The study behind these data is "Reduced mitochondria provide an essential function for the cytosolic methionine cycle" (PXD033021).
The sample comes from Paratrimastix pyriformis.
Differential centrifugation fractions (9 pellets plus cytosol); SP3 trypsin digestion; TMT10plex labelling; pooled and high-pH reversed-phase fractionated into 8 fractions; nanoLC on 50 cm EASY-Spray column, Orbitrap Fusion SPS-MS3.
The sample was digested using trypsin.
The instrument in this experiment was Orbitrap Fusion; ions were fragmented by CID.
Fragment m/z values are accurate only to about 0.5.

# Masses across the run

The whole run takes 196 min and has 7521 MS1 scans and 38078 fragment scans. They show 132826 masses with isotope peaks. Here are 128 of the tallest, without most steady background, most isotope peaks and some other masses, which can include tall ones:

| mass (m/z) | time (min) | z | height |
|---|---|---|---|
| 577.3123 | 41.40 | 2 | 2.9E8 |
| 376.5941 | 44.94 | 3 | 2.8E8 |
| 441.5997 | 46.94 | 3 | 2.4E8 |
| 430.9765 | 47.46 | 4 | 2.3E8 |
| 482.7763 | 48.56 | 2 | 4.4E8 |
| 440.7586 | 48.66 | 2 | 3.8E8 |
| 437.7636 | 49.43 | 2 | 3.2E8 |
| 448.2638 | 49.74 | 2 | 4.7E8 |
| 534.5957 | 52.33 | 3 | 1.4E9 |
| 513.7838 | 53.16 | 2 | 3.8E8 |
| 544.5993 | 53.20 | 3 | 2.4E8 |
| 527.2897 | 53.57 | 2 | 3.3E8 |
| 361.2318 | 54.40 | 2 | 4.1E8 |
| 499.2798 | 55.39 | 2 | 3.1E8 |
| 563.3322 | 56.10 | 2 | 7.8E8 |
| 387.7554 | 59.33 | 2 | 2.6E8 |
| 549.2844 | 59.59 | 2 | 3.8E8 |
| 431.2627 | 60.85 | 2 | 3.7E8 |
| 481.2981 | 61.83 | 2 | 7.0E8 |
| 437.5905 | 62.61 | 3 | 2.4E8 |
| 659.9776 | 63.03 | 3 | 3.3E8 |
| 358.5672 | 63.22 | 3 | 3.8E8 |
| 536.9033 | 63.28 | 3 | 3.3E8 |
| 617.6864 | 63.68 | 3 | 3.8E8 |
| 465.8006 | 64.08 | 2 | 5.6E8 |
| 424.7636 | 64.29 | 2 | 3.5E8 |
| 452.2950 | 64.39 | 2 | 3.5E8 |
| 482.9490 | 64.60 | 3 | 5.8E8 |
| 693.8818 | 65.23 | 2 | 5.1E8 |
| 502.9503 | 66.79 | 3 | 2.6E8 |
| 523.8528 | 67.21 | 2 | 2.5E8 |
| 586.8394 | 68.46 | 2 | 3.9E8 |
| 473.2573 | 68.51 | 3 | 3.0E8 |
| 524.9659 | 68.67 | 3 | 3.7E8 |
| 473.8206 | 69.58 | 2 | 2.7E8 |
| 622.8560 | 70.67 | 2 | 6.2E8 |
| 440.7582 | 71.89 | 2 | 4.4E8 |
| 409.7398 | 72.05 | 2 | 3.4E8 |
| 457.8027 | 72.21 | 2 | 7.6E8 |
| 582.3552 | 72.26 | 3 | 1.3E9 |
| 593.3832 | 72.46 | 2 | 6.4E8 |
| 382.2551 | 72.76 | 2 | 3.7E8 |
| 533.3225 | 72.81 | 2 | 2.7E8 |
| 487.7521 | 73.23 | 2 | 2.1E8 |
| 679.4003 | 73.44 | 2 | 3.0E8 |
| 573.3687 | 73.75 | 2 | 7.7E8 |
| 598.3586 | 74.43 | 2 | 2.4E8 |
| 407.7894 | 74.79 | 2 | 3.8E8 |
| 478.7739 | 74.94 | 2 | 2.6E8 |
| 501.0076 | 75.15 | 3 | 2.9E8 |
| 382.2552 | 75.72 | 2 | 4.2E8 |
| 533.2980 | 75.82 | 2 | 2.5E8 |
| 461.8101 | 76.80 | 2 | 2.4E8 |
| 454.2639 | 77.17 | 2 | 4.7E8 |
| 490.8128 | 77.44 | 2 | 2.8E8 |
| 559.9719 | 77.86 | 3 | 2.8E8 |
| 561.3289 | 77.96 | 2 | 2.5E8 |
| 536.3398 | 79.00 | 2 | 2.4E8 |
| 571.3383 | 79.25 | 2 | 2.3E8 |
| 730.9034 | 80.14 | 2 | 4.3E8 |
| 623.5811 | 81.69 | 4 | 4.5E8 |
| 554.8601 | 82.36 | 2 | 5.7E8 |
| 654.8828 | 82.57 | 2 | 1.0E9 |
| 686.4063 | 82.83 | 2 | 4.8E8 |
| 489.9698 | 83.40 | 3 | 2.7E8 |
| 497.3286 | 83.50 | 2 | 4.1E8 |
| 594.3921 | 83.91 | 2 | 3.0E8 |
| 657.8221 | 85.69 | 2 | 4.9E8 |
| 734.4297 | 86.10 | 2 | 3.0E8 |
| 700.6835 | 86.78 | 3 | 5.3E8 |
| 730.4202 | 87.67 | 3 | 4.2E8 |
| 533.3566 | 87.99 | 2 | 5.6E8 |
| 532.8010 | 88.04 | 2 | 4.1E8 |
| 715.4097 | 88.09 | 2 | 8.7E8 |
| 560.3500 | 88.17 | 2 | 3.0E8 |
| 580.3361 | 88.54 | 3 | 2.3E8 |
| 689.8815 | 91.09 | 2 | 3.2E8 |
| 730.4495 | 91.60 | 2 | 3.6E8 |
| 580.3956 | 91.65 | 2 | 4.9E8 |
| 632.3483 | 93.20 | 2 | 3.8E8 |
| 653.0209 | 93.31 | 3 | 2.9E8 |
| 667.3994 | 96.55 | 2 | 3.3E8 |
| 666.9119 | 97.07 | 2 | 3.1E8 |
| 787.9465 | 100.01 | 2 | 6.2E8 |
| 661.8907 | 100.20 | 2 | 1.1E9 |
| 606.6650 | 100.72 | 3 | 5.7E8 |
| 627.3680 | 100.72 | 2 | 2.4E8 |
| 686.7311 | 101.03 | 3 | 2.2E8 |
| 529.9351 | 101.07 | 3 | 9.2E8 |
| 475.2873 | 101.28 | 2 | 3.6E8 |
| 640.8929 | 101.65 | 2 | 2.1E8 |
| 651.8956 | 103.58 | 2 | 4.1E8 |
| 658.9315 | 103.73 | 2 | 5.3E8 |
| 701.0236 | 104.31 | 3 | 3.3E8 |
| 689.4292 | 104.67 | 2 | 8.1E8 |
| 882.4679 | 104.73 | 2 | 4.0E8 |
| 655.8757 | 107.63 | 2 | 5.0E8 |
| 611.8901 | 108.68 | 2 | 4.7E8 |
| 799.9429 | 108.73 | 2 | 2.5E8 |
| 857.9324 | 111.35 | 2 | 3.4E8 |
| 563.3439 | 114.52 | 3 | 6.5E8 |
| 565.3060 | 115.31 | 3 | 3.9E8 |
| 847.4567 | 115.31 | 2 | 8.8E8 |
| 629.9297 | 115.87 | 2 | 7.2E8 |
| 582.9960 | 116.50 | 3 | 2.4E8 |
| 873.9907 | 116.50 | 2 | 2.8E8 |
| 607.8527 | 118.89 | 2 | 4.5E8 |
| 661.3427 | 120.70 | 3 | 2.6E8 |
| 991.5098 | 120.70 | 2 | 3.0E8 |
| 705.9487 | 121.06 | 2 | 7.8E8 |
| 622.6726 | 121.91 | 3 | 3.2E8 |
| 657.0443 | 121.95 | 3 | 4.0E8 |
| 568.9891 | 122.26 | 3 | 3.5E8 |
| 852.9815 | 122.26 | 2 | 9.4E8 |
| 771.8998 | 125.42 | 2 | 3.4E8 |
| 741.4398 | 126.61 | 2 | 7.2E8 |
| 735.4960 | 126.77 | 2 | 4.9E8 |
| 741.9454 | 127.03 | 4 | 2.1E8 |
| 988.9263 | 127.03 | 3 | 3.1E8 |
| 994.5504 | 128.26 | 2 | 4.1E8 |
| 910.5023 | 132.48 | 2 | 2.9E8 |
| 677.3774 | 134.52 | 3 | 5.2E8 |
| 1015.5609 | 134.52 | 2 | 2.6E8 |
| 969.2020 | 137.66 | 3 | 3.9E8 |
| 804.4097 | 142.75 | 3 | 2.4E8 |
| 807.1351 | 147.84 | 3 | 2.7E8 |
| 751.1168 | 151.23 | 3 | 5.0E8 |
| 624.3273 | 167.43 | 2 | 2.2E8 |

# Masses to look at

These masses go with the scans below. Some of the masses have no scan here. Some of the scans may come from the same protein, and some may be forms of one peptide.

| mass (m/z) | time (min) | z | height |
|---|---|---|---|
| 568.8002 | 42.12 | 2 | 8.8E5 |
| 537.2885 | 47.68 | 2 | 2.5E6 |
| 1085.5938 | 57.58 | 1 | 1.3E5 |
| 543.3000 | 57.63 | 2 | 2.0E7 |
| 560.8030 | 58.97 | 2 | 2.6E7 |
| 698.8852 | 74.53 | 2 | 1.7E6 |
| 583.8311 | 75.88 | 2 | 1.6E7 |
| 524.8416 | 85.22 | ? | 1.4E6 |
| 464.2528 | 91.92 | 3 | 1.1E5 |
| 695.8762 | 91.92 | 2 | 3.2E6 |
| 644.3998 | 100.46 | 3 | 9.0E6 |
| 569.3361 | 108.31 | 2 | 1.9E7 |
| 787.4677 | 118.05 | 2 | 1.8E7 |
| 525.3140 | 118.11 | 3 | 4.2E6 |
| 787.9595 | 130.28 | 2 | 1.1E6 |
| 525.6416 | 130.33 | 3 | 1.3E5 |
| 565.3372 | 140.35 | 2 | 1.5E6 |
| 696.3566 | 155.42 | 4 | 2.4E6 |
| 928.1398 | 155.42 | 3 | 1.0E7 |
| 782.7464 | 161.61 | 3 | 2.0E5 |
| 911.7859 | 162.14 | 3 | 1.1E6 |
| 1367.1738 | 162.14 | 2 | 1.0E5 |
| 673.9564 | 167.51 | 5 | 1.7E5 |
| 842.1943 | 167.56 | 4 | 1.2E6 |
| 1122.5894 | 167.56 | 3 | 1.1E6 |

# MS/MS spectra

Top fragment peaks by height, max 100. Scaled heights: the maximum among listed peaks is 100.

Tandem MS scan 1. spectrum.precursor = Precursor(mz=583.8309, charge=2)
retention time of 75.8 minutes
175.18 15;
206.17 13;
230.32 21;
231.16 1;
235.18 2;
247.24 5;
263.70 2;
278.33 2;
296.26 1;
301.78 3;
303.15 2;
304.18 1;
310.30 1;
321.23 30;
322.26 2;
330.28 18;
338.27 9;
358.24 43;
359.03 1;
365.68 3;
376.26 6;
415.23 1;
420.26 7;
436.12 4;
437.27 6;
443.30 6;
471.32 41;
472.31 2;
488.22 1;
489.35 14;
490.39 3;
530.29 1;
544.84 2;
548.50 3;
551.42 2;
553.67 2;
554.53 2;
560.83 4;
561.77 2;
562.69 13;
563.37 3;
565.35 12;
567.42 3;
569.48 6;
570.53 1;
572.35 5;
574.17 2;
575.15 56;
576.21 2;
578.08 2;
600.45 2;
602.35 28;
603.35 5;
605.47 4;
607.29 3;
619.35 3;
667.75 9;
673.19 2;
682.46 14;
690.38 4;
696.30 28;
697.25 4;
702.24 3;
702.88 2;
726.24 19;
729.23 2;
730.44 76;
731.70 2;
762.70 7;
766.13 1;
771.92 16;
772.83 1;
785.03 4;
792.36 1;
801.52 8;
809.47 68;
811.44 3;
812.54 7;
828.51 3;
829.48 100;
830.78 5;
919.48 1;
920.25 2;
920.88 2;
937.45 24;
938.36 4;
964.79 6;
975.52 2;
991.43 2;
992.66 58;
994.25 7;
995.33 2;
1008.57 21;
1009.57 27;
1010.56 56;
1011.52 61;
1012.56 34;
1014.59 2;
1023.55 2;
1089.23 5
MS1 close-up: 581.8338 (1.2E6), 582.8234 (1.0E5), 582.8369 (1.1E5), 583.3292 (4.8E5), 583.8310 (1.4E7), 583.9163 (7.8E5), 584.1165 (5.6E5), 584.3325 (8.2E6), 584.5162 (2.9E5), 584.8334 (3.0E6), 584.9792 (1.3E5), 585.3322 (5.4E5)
Ranked matches: {"[TMT6plex]-QLMQVYR": "99%"}
Matched peaks: 175.18: y1; 330.28: a1; 338.27: y2; 358.24: b1; 420.26: y3-NH3; 437.27: y3; 443.30: a2; 471.32: b2; 472.31: b2 iso1; 565.35: y4; 575.15: precursor-H2O^2+; 602.35: b3; 603.35: b3 iso1; 696.30: y5; 697.25: y5 iso1; 730.44: b4; 801.52: a5; 809.47: y6; 811.44: b5-H2O; 812.54: b5-NH3; 829.48: b5; 992.66: b6

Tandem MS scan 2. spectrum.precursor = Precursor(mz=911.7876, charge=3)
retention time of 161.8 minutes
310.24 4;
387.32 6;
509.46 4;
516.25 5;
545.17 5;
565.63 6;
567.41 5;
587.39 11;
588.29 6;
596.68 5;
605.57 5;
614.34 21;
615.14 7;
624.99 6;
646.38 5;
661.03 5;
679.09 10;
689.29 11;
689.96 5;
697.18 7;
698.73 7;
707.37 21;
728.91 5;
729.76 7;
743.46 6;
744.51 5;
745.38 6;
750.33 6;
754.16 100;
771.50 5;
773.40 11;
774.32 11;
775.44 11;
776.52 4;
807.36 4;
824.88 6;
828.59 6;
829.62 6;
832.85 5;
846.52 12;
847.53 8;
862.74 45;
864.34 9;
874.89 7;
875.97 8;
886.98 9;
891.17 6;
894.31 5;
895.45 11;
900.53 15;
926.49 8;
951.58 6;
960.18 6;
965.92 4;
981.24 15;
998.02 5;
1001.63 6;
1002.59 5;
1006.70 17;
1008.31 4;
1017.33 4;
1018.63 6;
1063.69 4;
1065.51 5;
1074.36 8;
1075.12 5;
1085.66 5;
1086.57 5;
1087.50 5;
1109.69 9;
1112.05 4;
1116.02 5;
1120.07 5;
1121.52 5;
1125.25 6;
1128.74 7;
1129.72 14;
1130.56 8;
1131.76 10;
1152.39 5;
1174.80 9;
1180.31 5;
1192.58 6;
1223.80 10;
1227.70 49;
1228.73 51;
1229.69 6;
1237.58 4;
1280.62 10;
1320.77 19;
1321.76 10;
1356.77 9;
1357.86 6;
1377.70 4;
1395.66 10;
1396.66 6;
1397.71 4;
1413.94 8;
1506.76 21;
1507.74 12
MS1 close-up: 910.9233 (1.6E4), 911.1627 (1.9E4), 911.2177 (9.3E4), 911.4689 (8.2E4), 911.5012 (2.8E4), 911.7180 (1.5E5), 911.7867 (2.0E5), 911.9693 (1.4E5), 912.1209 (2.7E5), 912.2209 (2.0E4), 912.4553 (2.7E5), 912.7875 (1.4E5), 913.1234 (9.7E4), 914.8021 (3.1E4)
Ranked matches: {"[TMT6plex]-TITTEAC[Carbamidomethyl]GEQWPEDLWAEVLR": "99%"}
Matched peaks: 387.32: y3; 587.39: y5; 614.34: y10^2+; 646.38: b4; 707.37: y11^2+; 754.16: b11^2+; 771.50: y12^2+; 773.40: y6; 828.59: b6-H2O; 846.52: b6; 847.53: b6 iso1; 864.34: y14^2+; 981.24: b15^2+; 1001.63: y8; 1063.69: b8; 1074.36: b16^2+; 1109.69: b17^2+; 1192.58: b9; 1223.80: b19^2+; 1227.70: y10; 1280.62: b20^2+; 1320.77: b10; 1321.76: b10 iso1; 1506.76: b11; 1507.74: b11 iso1

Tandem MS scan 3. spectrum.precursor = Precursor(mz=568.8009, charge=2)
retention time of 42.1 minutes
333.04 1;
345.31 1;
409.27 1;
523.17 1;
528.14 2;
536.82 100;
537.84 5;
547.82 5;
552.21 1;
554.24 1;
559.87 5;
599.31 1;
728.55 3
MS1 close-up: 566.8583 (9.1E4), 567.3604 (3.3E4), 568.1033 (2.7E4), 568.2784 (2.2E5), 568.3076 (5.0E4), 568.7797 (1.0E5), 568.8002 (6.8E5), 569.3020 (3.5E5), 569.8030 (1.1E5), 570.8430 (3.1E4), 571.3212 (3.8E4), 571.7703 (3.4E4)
Ranked matches: {"[TMT6plex]-GAGLAEM[Oxidation]SR": "90%"}
Matched peaks: 528.14: b4; 559.87: precursor-H2O^2+; 599.31: b5; 728.55: b6

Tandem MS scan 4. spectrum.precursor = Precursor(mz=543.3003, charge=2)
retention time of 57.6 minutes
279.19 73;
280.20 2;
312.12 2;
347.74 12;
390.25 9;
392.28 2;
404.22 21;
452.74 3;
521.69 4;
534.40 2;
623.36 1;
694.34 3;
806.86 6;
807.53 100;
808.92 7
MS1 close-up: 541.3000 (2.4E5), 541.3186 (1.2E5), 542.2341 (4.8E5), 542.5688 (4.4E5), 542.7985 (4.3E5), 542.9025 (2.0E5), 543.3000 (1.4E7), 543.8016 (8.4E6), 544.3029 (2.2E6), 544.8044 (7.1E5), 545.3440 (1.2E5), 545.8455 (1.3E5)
Ranked matches: {"[TMT6plex]-AHGQAIPY": "98%"}
Matched peaks: 279.19: y2; 347.74: b5^2+; 392.28: y3; 404.22: b6^2+; 452.74: b7^2+; 534.40: precursor-H2O^2+; 623.36: b4; 694.34: b5; 807.53: b6

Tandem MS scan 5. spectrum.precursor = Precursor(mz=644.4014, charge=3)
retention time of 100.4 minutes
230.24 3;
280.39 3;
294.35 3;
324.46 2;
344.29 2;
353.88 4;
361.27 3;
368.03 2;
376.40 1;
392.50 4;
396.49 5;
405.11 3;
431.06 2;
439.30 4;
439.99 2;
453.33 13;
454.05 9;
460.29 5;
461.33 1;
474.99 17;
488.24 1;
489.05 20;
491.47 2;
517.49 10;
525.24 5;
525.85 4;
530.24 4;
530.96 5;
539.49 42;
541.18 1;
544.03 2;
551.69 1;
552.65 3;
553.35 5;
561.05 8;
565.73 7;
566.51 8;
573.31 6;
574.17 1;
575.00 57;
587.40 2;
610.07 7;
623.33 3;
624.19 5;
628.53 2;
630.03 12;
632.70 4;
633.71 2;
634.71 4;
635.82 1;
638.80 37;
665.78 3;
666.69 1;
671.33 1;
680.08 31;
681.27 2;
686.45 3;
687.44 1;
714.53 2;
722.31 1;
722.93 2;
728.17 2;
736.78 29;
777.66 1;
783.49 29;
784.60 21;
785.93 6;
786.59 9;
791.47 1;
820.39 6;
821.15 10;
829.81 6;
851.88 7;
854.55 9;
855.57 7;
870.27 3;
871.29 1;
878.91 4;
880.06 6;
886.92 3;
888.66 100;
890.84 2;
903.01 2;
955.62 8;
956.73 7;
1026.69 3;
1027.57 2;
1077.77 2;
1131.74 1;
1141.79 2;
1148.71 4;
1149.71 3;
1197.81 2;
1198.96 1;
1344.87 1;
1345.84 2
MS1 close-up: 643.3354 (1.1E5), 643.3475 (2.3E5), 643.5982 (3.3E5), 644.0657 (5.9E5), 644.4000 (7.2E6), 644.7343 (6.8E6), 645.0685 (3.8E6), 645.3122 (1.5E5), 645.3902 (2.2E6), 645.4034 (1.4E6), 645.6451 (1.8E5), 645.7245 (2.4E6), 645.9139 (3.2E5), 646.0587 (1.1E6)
Ranked matches: {"[TMT6plex]-K[TMT6plex]FGNATAPLLVSVR": "99%"}
Matched peaks: 294.35: b1^2+; 361.27: y3; 392.50: y7^2+; 396.49: b3^2+; 453.33: b4^2+; 460.29: y4; 461.33: y4 iso1; 489.05: b5^2+; 539.49: b6^2+; 573.31: y5; 574.17: y5 iso1; 575.00: b7^2+; 623.33: b8^2+; 638.80: precursor-H2O^3+; 680.08: b9^2+; 686.45: y6; 687.44: y6 iso1; 736.78: b10^2+; 783.49: y7; 785.93: b11^2+; 829.81: b12^2+; 854.55: y8; 888.66: b4-NH3; 955.62: y9; 1026.69: y10; 1027.57: y10 iso1; 1148.71: b7; 1149.71: b7 iso1

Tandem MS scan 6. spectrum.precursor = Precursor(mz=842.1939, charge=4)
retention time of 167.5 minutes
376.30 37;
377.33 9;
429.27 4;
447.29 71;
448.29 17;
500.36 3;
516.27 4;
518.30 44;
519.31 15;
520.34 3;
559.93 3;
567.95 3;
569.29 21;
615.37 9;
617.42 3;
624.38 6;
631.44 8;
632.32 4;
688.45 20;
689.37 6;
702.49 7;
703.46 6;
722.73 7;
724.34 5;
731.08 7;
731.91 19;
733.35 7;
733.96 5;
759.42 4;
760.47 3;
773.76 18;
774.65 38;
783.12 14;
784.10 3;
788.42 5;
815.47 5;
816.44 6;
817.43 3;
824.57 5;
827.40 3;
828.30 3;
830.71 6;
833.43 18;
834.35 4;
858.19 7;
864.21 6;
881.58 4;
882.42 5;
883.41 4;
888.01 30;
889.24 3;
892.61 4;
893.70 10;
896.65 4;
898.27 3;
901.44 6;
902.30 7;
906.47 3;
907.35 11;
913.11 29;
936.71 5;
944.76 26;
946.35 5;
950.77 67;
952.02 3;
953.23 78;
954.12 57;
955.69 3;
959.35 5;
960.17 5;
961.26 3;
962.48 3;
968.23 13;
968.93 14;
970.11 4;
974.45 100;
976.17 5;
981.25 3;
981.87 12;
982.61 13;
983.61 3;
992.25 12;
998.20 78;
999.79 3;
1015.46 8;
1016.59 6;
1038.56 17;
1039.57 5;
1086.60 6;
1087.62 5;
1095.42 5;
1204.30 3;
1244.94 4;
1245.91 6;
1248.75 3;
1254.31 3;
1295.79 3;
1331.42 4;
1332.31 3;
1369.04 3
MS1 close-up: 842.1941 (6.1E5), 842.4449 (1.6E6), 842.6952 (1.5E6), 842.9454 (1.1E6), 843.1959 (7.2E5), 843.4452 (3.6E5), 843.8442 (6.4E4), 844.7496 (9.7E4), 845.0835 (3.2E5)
Ranked matches: {"[TMT6plex]-SGAAVSMPGMMDTVLNLGLNDTTTAGLAAK[TMT6plex]": "99%"}
Matched peaks: 376.30: y1; 377.33: y1 iso1; 429.27: y2-H2O; 447.29: y2; 448.29: y2 iso1; 500.36: y3-H2O; 516.27: b4; 518.30: y3; 519.31: y3 iso1; 615.37: b5; 631.44: y4; 632.32: y4 iso1; 688.45: y5; 689.37: y5 iso1; 702.49: b6; 759.42: y6; 783.12: b14^2+; 833.43: b7; 834.35: b7 iso1; 950.77: y17^2+; 953.23: b17^2+; 981.87: b18^2+

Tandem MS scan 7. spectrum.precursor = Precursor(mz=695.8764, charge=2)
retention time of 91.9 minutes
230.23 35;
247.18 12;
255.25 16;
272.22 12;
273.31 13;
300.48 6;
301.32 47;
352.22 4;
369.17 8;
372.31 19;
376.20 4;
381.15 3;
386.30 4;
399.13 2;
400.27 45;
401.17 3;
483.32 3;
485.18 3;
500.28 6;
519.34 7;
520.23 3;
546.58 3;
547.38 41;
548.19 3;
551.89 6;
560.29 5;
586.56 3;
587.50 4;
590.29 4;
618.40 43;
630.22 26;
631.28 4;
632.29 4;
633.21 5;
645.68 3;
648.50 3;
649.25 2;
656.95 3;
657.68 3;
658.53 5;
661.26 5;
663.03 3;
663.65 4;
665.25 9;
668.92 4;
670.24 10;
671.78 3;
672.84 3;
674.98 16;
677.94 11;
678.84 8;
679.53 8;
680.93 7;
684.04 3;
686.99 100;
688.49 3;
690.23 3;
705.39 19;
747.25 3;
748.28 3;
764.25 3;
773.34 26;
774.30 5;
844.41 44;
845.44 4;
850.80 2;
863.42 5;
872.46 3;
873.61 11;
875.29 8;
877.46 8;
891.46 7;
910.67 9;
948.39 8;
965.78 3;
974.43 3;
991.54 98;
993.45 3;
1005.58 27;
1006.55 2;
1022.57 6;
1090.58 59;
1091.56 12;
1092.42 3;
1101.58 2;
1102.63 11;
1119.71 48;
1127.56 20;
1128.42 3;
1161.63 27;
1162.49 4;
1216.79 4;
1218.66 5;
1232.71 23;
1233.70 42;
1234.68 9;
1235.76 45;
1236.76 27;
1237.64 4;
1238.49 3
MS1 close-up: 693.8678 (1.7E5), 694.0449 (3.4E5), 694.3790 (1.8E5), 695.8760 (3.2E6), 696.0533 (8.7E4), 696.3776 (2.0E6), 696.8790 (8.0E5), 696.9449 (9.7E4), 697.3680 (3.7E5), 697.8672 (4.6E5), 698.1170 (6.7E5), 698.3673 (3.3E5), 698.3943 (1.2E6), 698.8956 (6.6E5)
Ranked matches: {"[TMT6plex]-AVFASWNNPR": "99%"}
Matched peaks: 255.25: y2-NH3; 272.22: y2; 273.31: a1; 301.32: b1; 369.17: y3-NH3; 372.31: a2; 386.30: y3; 400.27: b2; 401.17: b2 iso1; 483.32: y4-NH3; 500.28: y4; 519.34: a3; 547.38: b3; 548.19: b3 iso1; 618.40: b4; 686.99: precursor-H2O^2+; 705.39: b5; 773.34: y6; 774.30: y6 iso1; 844.41: y7; 845.44: y7 iso1; 873.61: b6-H2O; 891.46: b6; 974.43: y8-NH3; 991.54: y8; 1005.58: b7; 1006.55: b7 iso1; 1090.58: y9; 1091.56: y9 iso1; 1101.58: b8-H2O; 1102.63: b8-NH3; 1119.71: b8; 1216.79: b9

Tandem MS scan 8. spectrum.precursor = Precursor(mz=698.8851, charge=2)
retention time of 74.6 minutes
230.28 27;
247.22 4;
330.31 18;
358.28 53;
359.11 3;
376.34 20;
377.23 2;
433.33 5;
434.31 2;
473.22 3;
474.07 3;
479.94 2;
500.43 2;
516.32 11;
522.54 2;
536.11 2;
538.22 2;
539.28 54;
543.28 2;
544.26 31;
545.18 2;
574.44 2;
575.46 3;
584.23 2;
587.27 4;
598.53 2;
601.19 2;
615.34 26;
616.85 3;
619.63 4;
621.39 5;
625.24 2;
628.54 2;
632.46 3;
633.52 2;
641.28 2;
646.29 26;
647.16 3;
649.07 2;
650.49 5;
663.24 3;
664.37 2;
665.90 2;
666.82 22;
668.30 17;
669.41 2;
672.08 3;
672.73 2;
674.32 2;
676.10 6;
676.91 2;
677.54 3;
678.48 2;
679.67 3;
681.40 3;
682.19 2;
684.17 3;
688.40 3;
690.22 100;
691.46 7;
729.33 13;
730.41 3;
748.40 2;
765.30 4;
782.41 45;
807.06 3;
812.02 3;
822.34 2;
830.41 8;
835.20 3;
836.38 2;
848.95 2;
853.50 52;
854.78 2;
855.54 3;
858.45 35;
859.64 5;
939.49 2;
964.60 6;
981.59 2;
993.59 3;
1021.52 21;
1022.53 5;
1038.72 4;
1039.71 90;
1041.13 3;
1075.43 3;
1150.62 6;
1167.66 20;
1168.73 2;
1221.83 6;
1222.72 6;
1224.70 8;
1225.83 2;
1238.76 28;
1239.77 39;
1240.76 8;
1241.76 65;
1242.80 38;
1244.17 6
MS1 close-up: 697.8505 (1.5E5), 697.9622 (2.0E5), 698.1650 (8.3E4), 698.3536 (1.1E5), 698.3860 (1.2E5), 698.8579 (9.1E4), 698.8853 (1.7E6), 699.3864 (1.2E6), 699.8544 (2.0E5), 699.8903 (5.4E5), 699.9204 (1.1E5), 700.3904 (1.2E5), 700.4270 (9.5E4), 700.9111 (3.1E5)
Ranked matches: {"[TMT6plex]-QWANEYK[TMT6plex]": "99%"}
Matched peaks: 330.31: a1; 358.28: b1; 359.11: b1 iso1; 376.34: y1; 377.23: y1 iso1; 516.32: a2; 539.28: y2; 544.26: b2; 545.18: b2 iso1; 587.27: a3; 615.34: b3; 668.30: y3; 669.41: y3 iso1; 690.22: precursor-H2O^2+; 729.33: b4; 730.41: b4 iso1; 782.41: y4; 830.41: a5; 853.50: y5; 858.45: b5; 859.64: b5 iso1; 1021.52: b6; 1039.71: y6

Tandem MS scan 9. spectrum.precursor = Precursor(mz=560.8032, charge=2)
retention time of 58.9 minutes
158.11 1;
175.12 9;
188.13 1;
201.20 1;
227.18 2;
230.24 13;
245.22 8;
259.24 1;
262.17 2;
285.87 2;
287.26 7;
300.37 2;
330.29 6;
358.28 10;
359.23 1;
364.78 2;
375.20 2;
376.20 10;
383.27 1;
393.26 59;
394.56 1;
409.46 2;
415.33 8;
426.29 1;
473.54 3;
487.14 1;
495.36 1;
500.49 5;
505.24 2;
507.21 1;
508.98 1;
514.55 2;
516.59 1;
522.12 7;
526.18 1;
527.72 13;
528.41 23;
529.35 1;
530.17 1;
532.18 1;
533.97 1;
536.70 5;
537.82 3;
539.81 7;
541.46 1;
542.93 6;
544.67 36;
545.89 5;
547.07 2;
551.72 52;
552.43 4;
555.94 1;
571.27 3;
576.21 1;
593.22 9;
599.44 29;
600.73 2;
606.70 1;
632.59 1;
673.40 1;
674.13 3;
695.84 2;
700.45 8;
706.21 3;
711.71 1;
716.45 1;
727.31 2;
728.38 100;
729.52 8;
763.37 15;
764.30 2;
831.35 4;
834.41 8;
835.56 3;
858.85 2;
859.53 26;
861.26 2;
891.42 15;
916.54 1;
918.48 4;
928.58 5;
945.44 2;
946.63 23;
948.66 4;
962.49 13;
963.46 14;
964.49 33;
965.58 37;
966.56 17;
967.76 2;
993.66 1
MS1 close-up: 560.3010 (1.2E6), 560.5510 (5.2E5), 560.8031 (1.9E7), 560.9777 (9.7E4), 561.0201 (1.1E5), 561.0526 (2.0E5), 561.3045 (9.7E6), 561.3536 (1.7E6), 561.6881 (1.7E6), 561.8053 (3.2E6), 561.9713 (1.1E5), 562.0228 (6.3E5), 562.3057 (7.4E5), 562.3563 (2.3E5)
Relative to scan 3, the neutral mass is about 16.00 Da lighter. Recurring here: scan 3's b4, b5 and b6.
Ranked matches: {"[TMT6plex]-GAGLAEMSR": "99%"}
Matched peaks: 175.12: y1; 245.22: y2-NH3; 262.17: y2; 287.26: b1; 330.29: a2; 358.28: b2; 359.23: b2 iso1; 376.20: y3-NH3; 393.26: y3; 415.33: b3; 500.49: a4; 505.24: y4-NH3; 528.41: b4; 529.35: b4 iso1; 551.72: precursor-H2O^2+; 593.22: y5; 599.44: b5; 700.45: a6; 728.38: b6; 729.52: b6 iso1; 763.37: y7; 764.30: y7 iso1; 834.41: y8; 835.56: y8 iso1; 859.53: b7; 928.58: b8-H2O; 946.63: b8

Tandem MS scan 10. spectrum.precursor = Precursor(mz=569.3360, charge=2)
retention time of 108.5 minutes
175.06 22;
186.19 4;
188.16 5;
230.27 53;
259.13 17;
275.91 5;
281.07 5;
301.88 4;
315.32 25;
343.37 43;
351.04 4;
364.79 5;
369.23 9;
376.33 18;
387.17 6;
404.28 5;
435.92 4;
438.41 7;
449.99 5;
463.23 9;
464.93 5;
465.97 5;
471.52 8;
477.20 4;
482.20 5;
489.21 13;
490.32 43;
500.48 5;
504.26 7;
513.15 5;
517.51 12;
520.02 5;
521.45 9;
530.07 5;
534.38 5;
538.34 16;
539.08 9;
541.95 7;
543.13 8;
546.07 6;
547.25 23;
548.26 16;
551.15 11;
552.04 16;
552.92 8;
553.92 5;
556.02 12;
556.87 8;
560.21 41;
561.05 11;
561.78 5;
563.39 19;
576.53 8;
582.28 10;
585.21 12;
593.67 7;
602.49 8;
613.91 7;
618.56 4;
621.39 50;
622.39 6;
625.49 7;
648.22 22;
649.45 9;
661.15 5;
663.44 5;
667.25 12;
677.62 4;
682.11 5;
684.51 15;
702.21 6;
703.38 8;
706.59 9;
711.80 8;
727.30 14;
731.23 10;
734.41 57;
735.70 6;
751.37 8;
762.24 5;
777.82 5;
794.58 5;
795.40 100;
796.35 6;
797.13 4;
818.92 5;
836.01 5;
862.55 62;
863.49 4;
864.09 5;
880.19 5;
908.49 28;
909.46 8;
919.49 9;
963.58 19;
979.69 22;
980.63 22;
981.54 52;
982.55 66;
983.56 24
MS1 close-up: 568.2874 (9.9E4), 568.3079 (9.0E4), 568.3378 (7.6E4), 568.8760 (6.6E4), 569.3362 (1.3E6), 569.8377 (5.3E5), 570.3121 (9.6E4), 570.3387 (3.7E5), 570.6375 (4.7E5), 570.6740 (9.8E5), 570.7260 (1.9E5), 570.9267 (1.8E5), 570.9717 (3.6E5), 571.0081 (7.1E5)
Ranked matches: {"[TMT6plex]-LFMLQTR": "99%"}
Matched peaks: 175.06: y1; 259.13: y2-NH3 or y4^2+; 315.32: a1; 343.37: b1; 387.17: y3-NH3; 404.28: y3; 490.32: b2; 560.21: precursor-H2O^2+; 621.39: b3; 622.39: b3 iso1; 648.22: y5; 734.41: b4; 795.40: y6; 796.35: y6 iso1; 862.55: b5; 863.49: b5 iso1; 963.58: b6

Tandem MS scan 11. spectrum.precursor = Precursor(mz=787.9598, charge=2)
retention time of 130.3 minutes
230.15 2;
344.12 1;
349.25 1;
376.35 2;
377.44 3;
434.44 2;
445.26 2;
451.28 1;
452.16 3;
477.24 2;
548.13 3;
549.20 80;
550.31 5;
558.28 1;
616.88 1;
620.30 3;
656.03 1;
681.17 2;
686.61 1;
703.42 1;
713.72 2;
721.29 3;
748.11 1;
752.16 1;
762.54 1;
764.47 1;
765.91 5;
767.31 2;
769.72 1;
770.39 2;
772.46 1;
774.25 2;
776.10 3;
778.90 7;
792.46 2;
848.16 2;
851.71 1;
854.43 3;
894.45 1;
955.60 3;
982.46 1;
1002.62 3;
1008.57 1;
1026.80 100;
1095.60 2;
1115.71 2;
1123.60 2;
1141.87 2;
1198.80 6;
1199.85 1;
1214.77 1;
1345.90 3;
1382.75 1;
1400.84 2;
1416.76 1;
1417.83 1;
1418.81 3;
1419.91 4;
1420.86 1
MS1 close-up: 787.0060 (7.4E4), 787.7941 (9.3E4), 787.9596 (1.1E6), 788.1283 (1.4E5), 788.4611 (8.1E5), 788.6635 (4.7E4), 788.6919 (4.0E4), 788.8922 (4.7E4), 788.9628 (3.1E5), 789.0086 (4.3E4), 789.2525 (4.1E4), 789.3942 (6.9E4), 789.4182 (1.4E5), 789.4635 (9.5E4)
Against scan 5, the neutral mass is about 356.28 Da lighter. Recurring here: that scan's y8, y9 and y10. Shifted by that mass: that scan's b7 to 792.46 (b6 here).
Ranked matches: {"[TMT6plex]-FGN[Deamidated]ATAPLLVSVR": "99%"}
Matched peaks: 377.44: b1; 434.44: b2; 549.20: b3; 550.31: b3 iso1; 620.30: b4; 721.29: b5; 792.46: b6; 854.43: y8; 955.60: y9; 1002.62: b8; 1026.80: y10; 1141.87: y11; 1198.80: y12; 1199.85: y12 iso1

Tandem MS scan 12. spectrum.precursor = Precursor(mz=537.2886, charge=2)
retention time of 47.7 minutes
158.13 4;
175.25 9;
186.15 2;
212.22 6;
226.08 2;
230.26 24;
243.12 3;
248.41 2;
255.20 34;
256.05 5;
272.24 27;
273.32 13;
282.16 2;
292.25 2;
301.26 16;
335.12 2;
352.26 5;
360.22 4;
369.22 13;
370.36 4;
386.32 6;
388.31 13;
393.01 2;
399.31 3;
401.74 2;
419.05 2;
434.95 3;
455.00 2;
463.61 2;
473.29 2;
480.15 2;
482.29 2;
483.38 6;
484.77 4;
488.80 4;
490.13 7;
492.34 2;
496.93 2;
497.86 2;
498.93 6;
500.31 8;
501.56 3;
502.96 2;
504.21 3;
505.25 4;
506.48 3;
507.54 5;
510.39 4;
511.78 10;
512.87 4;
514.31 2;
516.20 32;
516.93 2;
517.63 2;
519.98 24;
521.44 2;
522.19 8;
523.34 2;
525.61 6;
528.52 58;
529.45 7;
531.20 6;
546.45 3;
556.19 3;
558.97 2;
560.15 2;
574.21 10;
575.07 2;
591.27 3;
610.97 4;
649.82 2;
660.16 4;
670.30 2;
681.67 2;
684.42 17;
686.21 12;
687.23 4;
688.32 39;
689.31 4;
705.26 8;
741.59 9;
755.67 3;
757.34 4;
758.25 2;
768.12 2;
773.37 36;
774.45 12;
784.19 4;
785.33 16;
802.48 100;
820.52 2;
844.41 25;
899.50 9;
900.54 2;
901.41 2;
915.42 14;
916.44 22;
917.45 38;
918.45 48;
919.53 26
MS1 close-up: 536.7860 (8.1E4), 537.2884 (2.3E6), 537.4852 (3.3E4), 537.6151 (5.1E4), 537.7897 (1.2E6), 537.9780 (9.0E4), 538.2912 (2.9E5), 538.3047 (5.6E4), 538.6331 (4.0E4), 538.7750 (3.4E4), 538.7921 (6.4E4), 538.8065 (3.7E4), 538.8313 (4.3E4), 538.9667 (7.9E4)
Relative to scan 7, the neutral mass is about 317.18 Da lighter. The peaks in common include scan 7's b1, y2, y3, y4 and y6. Moved by the same mass: scan 7's b5 to 388.31 (b2 here), b6 to 574.21 (b3 here), b7 to 688.32 (b4 here), b8 to 802.48 (b5 here), b9 to 899.50 (b6 here).
Ranked matches: {"[TMT6plex]-ASWNNPR": "99%"}
Matched peaks: 158.13: y1-NH3; 175.25: y1; 255.20: y2-NH3; 272.24: y2; 301.26: b1; 360.22: a2; 369.22: y3-NH3; 386.32: y3; 388.31: b2; 500.31: y4; 528.52: precursor-H2O^2+; 574.21: b3; 575.07: b3 iso1; 670.30: b4-H2O; 688.32: b4; 689.31: b4 iso1; 773.37: y6; 774.45: y6 iso1; 785.33: b5-NH3; 802.48: b5; 899.50: b6; 900.54: b6 iso1

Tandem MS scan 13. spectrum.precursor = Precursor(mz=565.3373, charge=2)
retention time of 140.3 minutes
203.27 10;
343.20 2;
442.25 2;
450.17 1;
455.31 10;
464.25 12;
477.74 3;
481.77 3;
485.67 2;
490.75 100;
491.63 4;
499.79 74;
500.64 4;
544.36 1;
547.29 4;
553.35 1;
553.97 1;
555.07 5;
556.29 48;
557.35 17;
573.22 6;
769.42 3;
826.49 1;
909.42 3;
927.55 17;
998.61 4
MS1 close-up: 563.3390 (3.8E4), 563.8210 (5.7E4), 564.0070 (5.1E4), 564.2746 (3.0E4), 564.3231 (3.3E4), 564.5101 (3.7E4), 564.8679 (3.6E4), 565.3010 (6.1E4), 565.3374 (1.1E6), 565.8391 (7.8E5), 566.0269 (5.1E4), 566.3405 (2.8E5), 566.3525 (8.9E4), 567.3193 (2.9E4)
Ranked matches: {"[TMT6plex]-LTLPDGTAL": "99%"}
Matched peaks: 203.27: y2; 556.29: precursor-H2O^2+; 557.35: b3; 573.22: y6; 826.49: b6; 909.42: b7-H2O; 927.55: b7; 998.61: b8

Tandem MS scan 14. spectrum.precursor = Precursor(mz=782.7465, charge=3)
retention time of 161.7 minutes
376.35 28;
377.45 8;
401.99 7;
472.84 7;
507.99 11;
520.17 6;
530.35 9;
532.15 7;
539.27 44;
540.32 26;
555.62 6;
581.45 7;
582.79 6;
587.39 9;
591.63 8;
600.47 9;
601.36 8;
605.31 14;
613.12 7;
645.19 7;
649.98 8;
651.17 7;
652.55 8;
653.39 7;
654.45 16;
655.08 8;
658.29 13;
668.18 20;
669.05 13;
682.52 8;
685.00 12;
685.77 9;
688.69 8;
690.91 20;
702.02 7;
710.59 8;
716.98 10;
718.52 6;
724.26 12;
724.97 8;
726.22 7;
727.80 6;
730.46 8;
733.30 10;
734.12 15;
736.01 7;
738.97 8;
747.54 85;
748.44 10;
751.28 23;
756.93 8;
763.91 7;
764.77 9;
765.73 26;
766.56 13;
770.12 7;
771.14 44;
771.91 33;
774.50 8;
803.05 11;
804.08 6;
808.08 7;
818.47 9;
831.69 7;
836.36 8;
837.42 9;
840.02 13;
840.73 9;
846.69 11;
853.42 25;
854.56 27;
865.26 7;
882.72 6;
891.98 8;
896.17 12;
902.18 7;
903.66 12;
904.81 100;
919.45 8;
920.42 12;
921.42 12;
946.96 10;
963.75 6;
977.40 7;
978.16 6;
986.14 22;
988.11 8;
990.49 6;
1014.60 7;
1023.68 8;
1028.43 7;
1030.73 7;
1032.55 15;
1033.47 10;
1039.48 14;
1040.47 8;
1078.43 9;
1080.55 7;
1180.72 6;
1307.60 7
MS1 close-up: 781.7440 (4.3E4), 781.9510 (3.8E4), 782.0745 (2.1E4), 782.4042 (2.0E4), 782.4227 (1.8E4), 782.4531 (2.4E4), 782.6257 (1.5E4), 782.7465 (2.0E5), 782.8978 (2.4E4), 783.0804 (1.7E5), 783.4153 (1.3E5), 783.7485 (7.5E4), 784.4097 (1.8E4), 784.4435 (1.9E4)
Relative to scan 8, this peptide measures about 949.46 Da heavier. Shared peaks include scan 8's y1, y2, y5 and y6. Shifted by that mass: scan 8's b1 to 1307.60 (b10 here).
Ranked matches: {"[TMT6plex]-LEGAFATIM[Oxidation]QWANEYK[TMT6plex]": "99%"}
Matched peaks: 376.35: y1; 377.45: y1 iso1; 507.99: b8-H2O^2+; 539.27: y2; 654.45: b10^2+; 658.29: y8^2+; 747.54: b11^2+; 764.77: y10^2+; 818.47: b6; 836.36: y5-NH3; 840.02: b13^2+; 853.42: y5; 904.81: b14^2+; 919.45: b7; 986.14: b15^2+; 1032.55: b8; 1033.47: b8 iso1; 1039.48: y6; 1040.47: y6 iso1; 1307.60: b10

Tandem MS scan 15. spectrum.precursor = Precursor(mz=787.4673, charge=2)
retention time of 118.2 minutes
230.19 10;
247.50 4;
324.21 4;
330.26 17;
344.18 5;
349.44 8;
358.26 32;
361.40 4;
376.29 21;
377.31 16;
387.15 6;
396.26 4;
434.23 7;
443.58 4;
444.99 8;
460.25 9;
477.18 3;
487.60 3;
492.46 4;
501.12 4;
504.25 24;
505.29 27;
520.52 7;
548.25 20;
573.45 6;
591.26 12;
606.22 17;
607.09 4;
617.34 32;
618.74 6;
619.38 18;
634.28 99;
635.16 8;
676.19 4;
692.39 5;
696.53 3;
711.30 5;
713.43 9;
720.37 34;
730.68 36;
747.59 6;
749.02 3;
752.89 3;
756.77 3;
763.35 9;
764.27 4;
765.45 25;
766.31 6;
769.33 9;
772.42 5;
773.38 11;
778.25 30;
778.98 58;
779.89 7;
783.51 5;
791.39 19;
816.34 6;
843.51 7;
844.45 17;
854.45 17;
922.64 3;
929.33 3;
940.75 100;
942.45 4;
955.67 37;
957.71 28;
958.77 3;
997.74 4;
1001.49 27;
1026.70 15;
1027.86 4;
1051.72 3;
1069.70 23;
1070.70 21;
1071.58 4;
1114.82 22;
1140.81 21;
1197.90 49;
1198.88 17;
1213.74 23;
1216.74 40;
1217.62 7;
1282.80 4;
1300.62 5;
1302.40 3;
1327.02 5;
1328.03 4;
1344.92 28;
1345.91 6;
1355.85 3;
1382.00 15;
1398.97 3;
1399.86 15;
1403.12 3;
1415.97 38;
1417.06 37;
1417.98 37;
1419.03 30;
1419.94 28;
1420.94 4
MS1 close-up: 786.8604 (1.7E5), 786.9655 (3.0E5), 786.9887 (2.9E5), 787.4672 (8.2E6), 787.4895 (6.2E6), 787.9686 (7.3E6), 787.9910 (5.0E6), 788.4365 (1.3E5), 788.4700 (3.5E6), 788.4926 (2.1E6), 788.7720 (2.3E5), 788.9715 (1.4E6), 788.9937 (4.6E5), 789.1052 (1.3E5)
Relative to scan 11, this peptide measures about 0.98 Da lighter. Recurring here: that scan's b2, y8, y9 and y10.
Ranked matches: {"[TMT6plex]-FGNATAPLLVSVR": "99%"}
Matched peaks: 349.44: a1; 361.40: y3; 434.23: b2; 460.25: y4; 548.25: b3; 573.45: y5; 591.26: a4; 619.38: b4; 692.39: a5; 720.37: b5; 765.45: y7-H2O; 766.31: y7-H2O iso1; 773.38: b6-H2O; 778.25: precursor-H2O^2+; 783.51: y7; 791.39: b6; 854.45: y8; 955.67: y9; 1001.49: b8; 1026.70: y10; 1027.86: y10 iso1; 1114.82: b9; 1140.81: y11; 1197.90: y12; 1198.88: y12 iso1; 1213.74: b10; 1282.80: b11-H2O; 1300.62: b11; 1399.86: b12

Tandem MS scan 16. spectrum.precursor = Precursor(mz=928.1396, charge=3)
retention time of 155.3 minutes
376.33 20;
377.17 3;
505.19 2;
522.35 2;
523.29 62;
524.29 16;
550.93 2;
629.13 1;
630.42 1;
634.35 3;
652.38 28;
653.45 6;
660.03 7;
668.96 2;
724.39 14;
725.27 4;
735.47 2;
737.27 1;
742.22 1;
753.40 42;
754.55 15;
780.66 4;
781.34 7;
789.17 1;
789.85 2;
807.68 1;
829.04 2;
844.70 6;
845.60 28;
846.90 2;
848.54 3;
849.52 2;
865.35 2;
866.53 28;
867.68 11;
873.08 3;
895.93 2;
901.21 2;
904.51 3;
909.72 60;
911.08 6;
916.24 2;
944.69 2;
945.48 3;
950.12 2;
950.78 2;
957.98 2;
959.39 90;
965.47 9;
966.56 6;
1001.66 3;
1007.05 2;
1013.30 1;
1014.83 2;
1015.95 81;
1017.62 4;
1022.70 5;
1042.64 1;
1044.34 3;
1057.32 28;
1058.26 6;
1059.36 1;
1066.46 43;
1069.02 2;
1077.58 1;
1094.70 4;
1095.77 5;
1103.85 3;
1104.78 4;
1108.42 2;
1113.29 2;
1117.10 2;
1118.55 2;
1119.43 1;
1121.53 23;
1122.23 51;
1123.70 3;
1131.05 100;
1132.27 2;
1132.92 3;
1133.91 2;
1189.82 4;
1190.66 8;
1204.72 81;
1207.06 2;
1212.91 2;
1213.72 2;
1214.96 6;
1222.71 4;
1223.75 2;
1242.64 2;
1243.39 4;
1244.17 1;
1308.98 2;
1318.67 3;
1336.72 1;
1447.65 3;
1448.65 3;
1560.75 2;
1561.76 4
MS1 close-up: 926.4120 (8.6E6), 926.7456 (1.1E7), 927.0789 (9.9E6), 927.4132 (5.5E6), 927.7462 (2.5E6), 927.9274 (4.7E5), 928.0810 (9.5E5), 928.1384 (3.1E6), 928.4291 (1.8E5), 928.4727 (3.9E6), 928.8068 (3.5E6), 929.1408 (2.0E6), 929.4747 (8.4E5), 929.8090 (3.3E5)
Ranked matches: {"[TMT6plex]-HFDC[Carbamidomethyl]DLTAEELQEVITEFK[TMT6plex]": "99%"}
Matched peaks: 376.33: y1; 523.29: y2; 524.29: y2 iso1; 634.35: y3-H2O; 652.38: y3; 653.45: y3 iso1; 735.47: y4-H2O; 753.40: y4; 754.55: y4 iso1; 848.54: y5-H2O; 866.53: y5; 867.68: y5 iso1; 904.51: b5; 909.72: b13^2+; 959.39: b14^2+; 965.47: y6; 966.56: y6 iso1; 1015.95: b15^2+; 1057.32: b16-H2O^2+ or b16-NH3^2+; 1066.46: b16^2+; 1094.70: y7; 1118.55: b7; 1119.43: b7 iso1; 1121.53: b17-H2O^2+; 1222.71: y8; 1223.75: y8 iso1; 1318.67: b9; 1447.65: b10; 1448.65: b10 iso1; 1560.75: b11

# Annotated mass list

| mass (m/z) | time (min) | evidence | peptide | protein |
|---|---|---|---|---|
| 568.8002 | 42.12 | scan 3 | [TMT6plex]-GAGLAEM[Oxidation]SR | a variant or close relative of PPDK |
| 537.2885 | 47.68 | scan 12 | [TMT6plex]-ASWNNPR | a variant or close relative of PPDK |
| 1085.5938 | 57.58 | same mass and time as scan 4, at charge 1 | [TMT6plex]-AHGQAIPY | a variant or close relative of PPDK |
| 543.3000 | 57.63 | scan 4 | [TMT6plex]-AHGQAIPY | a variant or close relative of PPDK |
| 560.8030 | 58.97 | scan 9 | [TMT6plex]-GAGLAEMSR | a variant or close relative of PPDK |
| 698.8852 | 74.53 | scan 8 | [TMT6plex]-QWANEYK[TMT6plex] | a variant or close relative of PPDK |
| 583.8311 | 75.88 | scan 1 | [TMT6plex]-QLMQVYR | a variant or close relative of PPDK |
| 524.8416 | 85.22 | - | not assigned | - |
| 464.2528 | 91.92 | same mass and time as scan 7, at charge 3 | [TMT6plex]-AVFASWNNPR | a variant or close relative of PPDK |
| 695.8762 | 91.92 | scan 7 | [TMT6plex]-AVFASWNNPR | a variant or close relative of PPDK |
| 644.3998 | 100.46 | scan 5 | [TMT6plex]-K[TMT6plex]FGNATAPLLVSVR | a variant or close relative of PPDK |
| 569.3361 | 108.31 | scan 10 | [TMT6plex]-LFMLQTR | a variant or close relative of PPDK |
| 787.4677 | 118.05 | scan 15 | [TMT6plex]-FGNATAPLLVSVR | a variant or close relative of PPDK |
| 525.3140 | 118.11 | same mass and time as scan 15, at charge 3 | [TMT6plex]-FGNATAPLLVSVR | a variant or close relative of PPDK |
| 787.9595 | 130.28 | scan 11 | [TMT6plex]-FGN[Deamidated]ATAPLLVSVR | a variant or close relative of PPDK |
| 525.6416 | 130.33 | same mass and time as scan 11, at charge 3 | [TMT6plex]-FGN[Deamidated]ATAPLLVSVR | a variant or close relative of PPDK |
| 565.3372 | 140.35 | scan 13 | [TMT6plex]-LTLPDGTAL | a variant or close relative of PPDK |
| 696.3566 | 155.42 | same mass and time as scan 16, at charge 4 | [TMT6plex]-HFDC[Carbamidomethyl]DLTAEELQEVITEFK[TMT6plex] | a variant or close relative of PPDK |
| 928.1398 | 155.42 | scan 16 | [TMT6plex]-HFDC[Carbamidomethyl]DLTAEELQEVITEFK[TMT6plex] | a variant or close relative of PPDK |
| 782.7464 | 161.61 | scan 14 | [TMT6plex]-LEGAFATIM[Oxidation]QWANEYK[TMT6plex] | a variant or close relative of PPDK |
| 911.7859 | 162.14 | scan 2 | [TMT6plex]-TITTEAC[Carbamidomethyl]GEQWPEDLWAEVLR | a variant or close relative of PPDK |
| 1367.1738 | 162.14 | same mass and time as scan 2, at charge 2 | [TMT6plex]-TITTEAC[Carbamidomethyl]GEQWPEDLWAEVLR | a variant or close relative of PPDK |
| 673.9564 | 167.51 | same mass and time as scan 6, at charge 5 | [TMT6plex]-SGAAVSMPGMMDTVLNLGLNDTTTAGLAAK[TMT6plex] | a variant or close relative of PPDK |
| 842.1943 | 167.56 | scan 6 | [TMT6plex]-SGAAVSMPGMMDTVLNLGLNDTTTAGLAAK[TMT6plex] | a variant or close relative of PPDK |
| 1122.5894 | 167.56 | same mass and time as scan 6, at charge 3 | [TMT6plex]-SGAAVSMPGMMDTVLNLGLNDTTTAGLAAK[TMT6plex] | a variant or close relative of PPDK |

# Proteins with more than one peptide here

- Scans 1, 2, 3, 4, 5, 6, 7, 8, 9, 10, 11, 12, 13, 14, 15 and 16: 14 peptides of Pyruvate, phosphate dikinase (PPDK, A0SNX6) or of its close relatives.